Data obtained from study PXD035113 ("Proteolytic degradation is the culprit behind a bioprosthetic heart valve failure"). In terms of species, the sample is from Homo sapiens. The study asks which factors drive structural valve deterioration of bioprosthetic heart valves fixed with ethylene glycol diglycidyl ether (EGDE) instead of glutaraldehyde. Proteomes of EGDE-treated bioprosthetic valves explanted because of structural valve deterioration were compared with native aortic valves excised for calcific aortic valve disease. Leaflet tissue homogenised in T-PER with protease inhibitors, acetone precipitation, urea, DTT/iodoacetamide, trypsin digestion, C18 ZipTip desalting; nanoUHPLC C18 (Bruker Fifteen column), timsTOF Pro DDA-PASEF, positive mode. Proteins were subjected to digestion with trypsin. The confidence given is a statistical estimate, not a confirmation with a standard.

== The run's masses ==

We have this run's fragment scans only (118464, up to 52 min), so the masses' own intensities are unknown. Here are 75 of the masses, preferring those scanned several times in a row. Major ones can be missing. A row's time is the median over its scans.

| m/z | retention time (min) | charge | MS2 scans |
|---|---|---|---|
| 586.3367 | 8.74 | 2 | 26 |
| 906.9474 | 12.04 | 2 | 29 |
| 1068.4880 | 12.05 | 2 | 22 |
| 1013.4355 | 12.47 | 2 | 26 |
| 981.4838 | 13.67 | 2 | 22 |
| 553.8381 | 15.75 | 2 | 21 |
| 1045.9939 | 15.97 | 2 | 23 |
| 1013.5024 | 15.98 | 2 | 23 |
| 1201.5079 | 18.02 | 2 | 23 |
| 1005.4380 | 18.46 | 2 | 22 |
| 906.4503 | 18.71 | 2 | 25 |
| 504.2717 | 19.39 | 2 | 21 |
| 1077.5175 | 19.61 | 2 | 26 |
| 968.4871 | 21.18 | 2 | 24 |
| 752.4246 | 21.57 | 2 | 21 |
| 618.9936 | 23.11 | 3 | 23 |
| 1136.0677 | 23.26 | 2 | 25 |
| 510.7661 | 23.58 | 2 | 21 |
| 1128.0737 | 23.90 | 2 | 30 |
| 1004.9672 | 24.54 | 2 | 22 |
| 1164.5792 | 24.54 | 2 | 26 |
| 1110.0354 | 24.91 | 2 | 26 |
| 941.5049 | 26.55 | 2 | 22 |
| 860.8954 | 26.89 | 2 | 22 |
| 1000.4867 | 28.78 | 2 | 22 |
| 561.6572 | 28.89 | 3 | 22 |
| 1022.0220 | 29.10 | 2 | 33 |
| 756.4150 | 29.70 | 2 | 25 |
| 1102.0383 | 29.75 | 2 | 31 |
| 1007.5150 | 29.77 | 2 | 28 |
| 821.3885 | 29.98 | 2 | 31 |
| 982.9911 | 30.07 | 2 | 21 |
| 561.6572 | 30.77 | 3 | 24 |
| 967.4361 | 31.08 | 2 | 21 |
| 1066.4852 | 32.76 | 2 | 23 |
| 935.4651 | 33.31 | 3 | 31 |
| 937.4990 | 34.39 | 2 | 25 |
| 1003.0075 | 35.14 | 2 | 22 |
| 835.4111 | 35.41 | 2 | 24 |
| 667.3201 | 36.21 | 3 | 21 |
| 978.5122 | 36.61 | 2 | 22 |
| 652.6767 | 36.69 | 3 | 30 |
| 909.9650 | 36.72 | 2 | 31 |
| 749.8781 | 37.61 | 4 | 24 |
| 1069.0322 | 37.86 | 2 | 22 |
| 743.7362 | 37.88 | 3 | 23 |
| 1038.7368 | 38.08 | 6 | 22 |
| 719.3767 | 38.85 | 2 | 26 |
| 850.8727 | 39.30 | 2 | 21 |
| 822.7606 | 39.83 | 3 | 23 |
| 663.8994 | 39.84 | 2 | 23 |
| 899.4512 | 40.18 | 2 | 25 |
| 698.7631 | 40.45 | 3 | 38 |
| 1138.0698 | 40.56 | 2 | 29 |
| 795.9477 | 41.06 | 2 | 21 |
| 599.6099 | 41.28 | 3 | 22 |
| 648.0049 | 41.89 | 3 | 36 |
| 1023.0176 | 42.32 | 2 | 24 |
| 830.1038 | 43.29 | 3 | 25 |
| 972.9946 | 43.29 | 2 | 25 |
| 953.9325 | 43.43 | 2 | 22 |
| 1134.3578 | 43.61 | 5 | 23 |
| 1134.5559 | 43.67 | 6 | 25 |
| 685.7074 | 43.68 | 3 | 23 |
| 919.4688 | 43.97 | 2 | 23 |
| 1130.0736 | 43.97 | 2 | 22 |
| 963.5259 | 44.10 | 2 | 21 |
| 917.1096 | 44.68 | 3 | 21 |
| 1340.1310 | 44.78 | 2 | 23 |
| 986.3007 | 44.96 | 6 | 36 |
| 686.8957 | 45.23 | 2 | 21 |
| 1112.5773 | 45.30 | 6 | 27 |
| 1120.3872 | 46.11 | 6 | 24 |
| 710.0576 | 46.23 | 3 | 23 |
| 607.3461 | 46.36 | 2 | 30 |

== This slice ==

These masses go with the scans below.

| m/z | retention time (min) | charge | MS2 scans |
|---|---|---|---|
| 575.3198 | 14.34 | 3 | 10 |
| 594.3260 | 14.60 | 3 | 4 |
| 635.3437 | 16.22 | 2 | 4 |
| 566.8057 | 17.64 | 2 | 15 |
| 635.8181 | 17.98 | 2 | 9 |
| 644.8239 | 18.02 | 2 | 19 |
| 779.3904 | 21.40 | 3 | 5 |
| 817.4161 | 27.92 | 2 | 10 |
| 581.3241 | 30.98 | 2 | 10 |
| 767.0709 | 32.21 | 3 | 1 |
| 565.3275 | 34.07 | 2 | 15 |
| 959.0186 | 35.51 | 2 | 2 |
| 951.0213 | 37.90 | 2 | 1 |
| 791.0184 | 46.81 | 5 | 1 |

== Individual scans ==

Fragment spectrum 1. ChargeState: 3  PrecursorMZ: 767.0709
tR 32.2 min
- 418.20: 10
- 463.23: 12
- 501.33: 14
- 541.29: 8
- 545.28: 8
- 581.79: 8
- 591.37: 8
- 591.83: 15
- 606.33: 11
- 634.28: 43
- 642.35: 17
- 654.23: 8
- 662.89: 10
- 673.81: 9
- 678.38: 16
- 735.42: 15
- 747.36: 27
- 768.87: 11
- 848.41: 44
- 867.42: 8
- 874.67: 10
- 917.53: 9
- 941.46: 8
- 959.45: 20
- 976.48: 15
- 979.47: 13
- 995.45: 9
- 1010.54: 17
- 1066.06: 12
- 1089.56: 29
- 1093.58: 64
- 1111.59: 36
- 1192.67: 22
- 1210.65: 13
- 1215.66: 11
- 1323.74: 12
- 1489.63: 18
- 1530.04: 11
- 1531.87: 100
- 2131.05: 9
Assignment: IAVIGHSFGGATVIQTLSEDQR (firm, 99%)
Fragment ions: y(3) (418.20), y(9)²⁺ (545.28), b(6) (591.37), y(5) (634.28), b(7) (678.38), y(6) (747.36), y(7) (848.41), y(8)-NH3 (959.45), y(8) (976.48), b(11) (1010.54), y(9) (1089.56), y(21)²⁺ (1093.58), b(12) (1111.59), b(13)-H2O (1192.67), b(13) (1210.65), b(14) (1323.74)

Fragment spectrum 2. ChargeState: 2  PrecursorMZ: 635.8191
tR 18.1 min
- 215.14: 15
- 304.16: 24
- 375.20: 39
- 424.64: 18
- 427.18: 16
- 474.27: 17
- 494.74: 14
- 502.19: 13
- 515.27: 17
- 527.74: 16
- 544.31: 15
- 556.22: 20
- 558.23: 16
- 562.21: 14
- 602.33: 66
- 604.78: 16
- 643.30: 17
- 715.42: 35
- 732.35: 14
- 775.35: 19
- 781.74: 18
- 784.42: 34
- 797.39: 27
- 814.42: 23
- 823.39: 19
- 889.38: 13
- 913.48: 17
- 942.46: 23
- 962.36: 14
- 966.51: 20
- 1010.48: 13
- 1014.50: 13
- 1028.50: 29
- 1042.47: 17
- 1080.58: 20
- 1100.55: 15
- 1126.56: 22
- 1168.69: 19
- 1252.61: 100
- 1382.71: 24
Assignment: ELDES(-18.01)LQVAER (good, 85%)
Fragment ions: a(2) (215.14), y(2) (304.16), y(3) (375.20), int. LDES(-18.01) (427.18), y(4) (474.27), b(5) (556.22), y(5) (602.33), y(6) (715.42), y(7) (784.42), y(8) (913.48), y(9)-H2O (1010.48), y(9) (1028.50)

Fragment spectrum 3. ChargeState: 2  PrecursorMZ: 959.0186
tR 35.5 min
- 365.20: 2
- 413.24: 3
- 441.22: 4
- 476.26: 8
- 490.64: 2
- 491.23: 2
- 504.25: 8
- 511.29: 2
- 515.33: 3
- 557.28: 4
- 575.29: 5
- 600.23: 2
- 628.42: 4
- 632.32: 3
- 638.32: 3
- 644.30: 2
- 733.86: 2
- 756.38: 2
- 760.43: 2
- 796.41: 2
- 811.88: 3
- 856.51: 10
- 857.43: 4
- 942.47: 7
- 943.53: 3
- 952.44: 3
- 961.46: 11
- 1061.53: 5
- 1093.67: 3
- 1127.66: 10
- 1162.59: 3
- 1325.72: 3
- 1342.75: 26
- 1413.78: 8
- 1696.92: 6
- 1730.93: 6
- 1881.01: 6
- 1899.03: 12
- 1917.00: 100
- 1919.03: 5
Assignment: SVGM(+15.99)IAGGTGITPMLQVIR (good, 90%)
Fragment ions: b(5) (504.25), y(4) (515.33), b(6)-H2O (557.28), b(6) (575.29), y(5) (628.42), b(7) (632.32), y(7) (856.51), b(11)-H2O (942.47), b(12) (1061.53), y(10) (1127.66), y(13)-NH3 (1325.72), y(13) (1342.75), y(14) (1413.78), y(17) (1730.93)

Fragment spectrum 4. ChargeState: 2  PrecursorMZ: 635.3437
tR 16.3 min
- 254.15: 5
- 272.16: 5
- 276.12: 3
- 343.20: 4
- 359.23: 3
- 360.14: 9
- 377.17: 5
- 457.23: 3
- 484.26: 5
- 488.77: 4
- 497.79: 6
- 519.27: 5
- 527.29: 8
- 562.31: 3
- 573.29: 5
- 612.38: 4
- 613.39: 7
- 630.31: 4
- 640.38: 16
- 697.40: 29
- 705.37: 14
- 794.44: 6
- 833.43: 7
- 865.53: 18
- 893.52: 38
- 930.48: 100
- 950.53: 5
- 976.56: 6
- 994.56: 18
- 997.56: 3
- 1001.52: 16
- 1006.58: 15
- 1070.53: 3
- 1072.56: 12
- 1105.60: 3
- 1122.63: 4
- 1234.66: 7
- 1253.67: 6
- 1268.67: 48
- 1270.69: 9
Assignment: LREQLGPVTQE (firm, 99%)
Fragment ions: int. GPV (254.15), y(2) (276.12), y(3)-NH3 (360.14), y(3) (377.17), b(9)-H2O²⁺ (488.77), b(9)²⁺ (497.79), b(4) (527.29), y(5) (573.29), a(5) (612.38), y(6) (630.31), b(5) (640.38), b(6) (697.40), b(7) (794.44), a(8) (865.53), b(8) (893.52), b(9)-H2O (976.56), b(9) (994.56), b(10)-NH3 (1105.60), b(10) (1122.63)

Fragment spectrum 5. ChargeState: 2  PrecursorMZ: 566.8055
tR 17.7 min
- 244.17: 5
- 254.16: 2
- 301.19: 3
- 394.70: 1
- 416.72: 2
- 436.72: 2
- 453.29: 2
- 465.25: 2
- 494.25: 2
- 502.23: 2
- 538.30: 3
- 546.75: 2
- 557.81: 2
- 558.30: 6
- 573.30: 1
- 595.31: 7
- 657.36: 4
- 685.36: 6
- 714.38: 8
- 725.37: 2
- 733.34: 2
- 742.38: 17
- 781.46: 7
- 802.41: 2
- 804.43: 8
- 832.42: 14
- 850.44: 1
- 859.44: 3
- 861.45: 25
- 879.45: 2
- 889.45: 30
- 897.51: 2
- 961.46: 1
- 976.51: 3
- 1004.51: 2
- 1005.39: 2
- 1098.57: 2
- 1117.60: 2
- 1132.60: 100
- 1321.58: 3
Assignment: no confident match

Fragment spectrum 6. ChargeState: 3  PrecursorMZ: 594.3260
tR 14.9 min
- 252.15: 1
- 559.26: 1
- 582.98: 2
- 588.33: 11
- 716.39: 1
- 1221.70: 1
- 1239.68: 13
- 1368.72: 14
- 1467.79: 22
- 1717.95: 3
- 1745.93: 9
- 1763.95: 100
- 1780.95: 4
Assignment: (+57.02)-QKVEPLRAELQEGAR (speculative, 25%); QK(+57.02)VEPLRAELQEGAR (speculative, 10%)
The fragments leave the site open.
Fragment ions under the best match: precursor-H2O³⁺ (588.33), b(10) (1221.70), y(11) (1239.68), y(12) (1368.72), y(13) (1467.79), precursor (1780.95)

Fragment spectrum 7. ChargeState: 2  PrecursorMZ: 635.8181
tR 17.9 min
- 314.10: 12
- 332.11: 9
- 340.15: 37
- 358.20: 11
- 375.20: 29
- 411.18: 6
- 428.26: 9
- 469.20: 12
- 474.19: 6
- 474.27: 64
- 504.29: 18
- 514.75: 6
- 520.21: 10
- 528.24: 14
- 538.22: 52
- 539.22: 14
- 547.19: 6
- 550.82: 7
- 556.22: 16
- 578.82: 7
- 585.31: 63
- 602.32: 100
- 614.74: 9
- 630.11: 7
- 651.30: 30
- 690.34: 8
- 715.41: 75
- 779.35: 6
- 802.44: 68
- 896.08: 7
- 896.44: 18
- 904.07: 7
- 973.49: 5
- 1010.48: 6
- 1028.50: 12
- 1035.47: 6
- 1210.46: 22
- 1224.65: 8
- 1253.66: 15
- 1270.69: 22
Assignment: ELD(-18.01)ESLQVAER (tentative, 45%); ELDE(-18.01)SLQVAER (tentative, 45%)
The fragments leave the site open.
Fragment ions under the best match: int. D(-18.01)ES (314.10), b(3) (340.15), y(3) (375.20), b(4) (469.20), y(4) (474.27), y(9)²⁺ (514.75), b(5)-H2O (538.22), b(5) (556.22), y(5) (602.32), b(6)-H2O (651.30), y(6) (715.41), b(7)-H2O (779.35), y(7) (802.44), b(8) (896.44), y(9)-H2O (1010.48), y(9) (1028.50)

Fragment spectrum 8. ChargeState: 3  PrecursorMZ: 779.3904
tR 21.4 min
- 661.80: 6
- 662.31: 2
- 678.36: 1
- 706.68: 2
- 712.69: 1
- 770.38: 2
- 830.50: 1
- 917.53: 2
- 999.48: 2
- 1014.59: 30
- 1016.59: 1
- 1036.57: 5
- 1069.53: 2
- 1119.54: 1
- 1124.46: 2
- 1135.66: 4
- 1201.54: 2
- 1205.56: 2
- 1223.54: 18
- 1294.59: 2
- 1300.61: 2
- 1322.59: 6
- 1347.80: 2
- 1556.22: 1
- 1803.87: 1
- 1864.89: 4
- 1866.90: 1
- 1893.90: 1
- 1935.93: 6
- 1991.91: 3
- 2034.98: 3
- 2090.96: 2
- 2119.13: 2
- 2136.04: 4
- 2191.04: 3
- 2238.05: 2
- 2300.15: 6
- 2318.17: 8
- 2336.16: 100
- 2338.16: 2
Assignment: unassigned

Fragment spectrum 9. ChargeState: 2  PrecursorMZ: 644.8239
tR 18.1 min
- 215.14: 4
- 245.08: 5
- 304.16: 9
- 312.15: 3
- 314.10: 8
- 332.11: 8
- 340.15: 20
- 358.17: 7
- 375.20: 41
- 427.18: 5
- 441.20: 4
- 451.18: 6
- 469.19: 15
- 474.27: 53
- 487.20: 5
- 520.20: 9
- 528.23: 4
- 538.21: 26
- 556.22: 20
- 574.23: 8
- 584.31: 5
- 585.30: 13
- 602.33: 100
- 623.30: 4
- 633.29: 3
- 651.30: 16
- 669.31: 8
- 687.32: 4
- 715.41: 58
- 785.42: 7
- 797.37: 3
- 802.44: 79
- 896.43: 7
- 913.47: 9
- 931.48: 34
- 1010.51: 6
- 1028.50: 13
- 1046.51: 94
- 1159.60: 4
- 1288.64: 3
Compared with scan 2, the neutral mass is about 18.01 Da heavier. Shared peaks include that scan's y(2), y(3), y(4), y(5) and y(6). Moved by the same mass: that scan's b(5) to 574.23, y(7) to 802.44, y(8) to 931.48, y(9) to 1046.51.
Assignment: ELDESLQVAER (firm, 99%)
Fragment ions: a(2) (215.14), int. DE (245.08), y(2) (304.16), int. DES-H2O (314.10), int. DES (332.11), b(3)-H2O (340.15), y(3) (375.20), b(4)-H2O (469.19), y(4) (474.27), b(4) (487.20), b(5)-H2O (556.22), b(5) (574.23), y(5)-H2O (584.31), y(5)-NH3 (585.30), y(5) (602.33), b(6)-H2O (669.31), b(6) (687.32), y(6) (715.41), y(7)-NH3 (785.42), b(7)-H2O (797.37), y(7) (802.44), b(8)-H2O (896.43), y(8)-H2O (913.47), y(8) (931.48), y(9)-H2O (1028.50), y(9) (1046.51), y(10) (1159.60), precursor (1288.64)

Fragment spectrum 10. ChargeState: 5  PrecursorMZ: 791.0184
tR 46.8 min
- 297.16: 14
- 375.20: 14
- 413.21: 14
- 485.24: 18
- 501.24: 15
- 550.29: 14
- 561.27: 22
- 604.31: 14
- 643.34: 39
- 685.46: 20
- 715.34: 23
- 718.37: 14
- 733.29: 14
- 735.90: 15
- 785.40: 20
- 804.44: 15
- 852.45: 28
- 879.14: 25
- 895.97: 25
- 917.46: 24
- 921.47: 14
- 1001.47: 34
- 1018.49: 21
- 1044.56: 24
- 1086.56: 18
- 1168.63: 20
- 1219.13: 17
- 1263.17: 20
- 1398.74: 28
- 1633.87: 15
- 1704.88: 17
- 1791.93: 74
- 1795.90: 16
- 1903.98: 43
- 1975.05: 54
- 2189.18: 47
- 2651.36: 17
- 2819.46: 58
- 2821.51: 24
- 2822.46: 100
Assignment: ADNFLLENTLPAQSTFTLAISAYALSLGDKTHPQFR (good, 90%)
Fragment ions: int. PAQ (297.16), int. NFL (375.20), int. PAQST (485.24), b(5) (561.27), y(11)²⁺ (643.34), y(6) (785.40), y(15)²⁺ (852.45), y(16)²⁺ (895.97), b(9)-NH3 (1001.47), b(9) (1018.49), y(19)²⁺ (1044.56), y(20)-NH3²⁺ (1086.56), y(21)²⁺ (1168.63), y(22)²⁺ (1219.13), y(12) (1398.74), y(17) (1903.98), y(18) (1975.05), y(20) (2189.18)

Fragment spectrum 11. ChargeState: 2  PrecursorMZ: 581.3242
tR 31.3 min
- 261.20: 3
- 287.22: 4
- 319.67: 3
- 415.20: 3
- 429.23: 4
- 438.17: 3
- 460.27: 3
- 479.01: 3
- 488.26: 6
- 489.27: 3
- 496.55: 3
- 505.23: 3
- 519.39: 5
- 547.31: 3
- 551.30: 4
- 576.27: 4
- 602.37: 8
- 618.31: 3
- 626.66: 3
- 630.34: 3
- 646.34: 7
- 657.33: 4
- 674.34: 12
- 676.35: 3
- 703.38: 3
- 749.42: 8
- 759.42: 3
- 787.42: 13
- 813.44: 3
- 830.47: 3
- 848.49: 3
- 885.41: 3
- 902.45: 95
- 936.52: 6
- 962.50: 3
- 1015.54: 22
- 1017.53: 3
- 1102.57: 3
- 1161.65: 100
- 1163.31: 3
Assignment: RLW(+31.99)WLDLK (good, 85%)
Fragment ions: int. WLD (415.20), a(3) (460.27), b(3) (488.26), a(4) (646.34), b(4) (674.34), b(5) (787.42), b(6) (902.45), b(7) (1015.54), precursor (1161.65)

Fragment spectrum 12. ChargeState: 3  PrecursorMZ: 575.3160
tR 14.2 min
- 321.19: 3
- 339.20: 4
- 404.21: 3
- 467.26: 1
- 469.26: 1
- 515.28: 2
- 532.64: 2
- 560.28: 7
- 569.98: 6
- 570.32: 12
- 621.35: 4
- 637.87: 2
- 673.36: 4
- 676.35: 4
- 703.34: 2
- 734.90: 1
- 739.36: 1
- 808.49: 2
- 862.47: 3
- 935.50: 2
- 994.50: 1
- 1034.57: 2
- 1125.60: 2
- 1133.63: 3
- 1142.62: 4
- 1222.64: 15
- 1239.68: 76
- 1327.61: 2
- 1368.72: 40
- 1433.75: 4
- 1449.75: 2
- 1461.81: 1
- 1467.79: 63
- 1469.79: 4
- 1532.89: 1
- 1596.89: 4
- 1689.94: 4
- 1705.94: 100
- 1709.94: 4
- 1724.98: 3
Assignment: QKVEPLRAELQEGAR (good, 90%)
Fragment ions: b(3)-NH3 (339.20), b(4)-H2O (467.26), y(9)²⁺ (515.28), y(14)³⁺ (532.64), y(5) (560.28), b(11)-H2O²⁺ (637.87), y(6) (673.36), y(12)-NH3²⁺ (676.35), precursor²⁺ (862.47), b(9)-NH3 (1034.57), y(10)-NH3 (1125.60), y(10) (1142.62), y(11)-NH3 (1222.64), y(11) (1239.68), y(12) (1368.72), y(13)-H2O (1449.75), y(13) (1467.79)

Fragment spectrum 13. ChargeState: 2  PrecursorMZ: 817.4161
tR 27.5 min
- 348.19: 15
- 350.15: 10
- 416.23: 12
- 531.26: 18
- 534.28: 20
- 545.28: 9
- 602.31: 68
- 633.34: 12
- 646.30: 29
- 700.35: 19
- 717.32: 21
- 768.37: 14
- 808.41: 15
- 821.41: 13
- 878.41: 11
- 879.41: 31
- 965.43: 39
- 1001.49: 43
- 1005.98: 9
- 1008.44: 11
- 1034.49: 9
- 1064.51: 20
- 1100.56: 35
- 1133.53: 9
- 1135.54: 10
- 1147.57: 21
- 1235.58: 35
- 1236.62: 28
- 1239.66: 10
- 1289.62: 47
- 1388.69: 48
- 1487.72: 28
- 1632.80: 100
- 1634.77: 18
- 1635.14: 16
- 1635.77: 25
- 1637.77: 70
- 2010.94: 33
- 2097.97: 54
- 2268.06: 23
Assignment: ALYWVN(+0.98)GQVPDGVSK (fair, 75%); ALYWVNGQ(+0.98)VPDGVSK (speculative, 5%)
The fragments leave the site open.
Fragment ions under the best match: b(3) (348.19), b(4) (534.28), y(6) (602.31), b(5) (633.34), precursor-H2O²⁺ (808.41), y(10) (1001.49), y(11) (1100.56), b(14) (1487.72)

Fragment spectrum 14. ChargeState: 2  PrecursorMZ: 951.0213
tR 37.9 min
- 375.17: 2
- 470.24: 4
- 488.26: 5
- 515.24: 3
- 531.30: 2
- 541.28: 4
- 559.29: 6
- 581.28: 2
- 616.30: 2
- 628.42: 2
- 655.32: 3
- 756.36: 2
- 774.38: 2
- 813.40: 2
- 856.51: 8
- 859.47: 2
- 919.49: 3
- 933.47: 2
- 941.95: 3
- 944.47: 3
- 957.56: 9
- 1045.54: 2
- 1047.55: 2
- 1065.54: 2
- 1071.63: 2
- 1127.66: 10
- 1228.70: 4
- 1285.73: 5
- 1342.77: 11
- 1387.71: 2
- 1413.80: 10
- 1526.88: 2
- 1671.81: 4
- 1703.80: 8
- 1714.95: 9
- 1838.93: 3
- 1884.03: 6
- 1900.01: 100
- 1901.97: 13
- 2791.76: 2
Compared with scan 3, this peptide measures about 15.99 Da lighter. The peaks in common include scan 3's y(5), y(7), y(10), y(13) and y(14). Shifted by that mass: that scan's b(5) to 488.26, b(6) to 559.29, b(12) to 1045.54, y(17) to 1714.95.
Assignment: SVGMIAGGTGITPMLQVIR (firm, 99%)
Fragment ions: b(4) (375.17), b(5)-H2O (470.24), b(5) (488.26), a(6) (531.30), b(6)-H2O (541.28), b(6) (559.29), b(7) (616.30), y(5) (628.42), b(8)-H2O (655.32), b(9)-H2O (756.36), b(9) (774.38), b(10)-H2O (813.40), y(7) (856.51), b(11) (944.47), y(8) (957.56), b(12) (1045.54), y(10) (1127.66), y(11) (1228.70), y(12) (1285.73), y(13) (1342.77), y(14) (1413.80), y(15) (1526.88), y(17) (1714.95)

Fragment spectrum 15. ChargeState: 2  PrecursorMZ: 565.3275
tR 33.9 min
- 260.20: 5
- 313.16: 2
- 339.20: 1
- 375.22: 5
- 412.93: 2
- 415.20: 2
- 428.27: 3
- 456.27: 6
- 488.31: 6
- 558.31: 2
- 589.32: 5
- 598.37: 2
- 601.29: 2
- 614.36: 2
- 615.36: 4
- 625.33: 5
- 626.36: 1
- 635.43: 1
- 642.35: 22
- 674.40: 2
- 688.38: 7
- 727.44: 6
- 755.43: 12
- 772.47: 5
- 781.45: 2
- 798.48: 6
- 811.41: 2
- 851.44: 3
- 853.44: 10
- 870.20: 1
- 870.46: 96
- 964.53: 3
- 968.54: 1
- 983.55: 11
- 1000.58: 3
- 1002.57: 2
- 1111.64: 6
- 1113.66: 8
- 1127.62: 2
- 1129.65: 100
Relative to scan 11, the neutral mass is about 31.99 Da lighter. Shifted by that mass: scan 11's b(3) to 456.27, b(4) to 642.35, b(5) to 755.43, b(6) to 870.46, b(7) to 983.55.
Assignment: RLWWLDLK (firm, 98%)
Fragment ions: y(2) (260.20), b(4)-NH3²⁺ (313.16), y(3) (375.22), a(3) (428.27), b(3) (456.27), y(4) (488.31), a(4) (614.36), b(4)-NH3 (625.33), b(4) (642.35), y(5) (674.40), a(5) (727.44), b(5) (755.43), b(6)-NH3 (853.44), b(6) (870.46), b(7) (983.55), precursor (1129.65)

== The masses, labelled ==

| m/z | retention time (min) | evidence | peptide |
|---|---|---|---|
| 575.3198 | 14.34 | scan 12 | QKVEPLRAELQEGAR |
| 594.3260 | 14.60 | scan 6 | (+57.02)-QKVEPLRAELQEGAR (only a guess) |
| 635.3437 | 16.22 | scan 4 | LREQLGPVTQE |
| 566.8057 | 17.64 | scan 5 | unknown |
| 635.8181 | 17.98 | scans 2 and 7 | ELDES(-18.01)LQVAER |
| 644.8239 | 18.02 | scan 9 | ELDESLQVAER |
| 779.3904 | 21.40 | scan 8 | unknown |
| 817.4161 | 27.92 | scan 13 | ALYWVN(+0.98)GQVPDGVSK (uncertain) |
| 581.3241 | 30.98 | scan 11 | RLW(+31.99)WLDLK |
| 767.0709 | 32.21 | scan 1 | IAVIGHSFGGATVIQTLSEDQR |
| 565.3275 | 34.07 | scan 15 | RLWWLDLK |
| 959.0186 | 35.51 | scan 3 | SVGM(+15.99)IAGGTGITPMLQVIR |
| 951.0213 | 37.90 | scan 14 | SVGMIAGGTGITPMLQVIR |
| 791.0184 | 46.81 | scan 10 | ADNFLLENTLPAQSTFTLAISAYALSLGDKTHPQFR |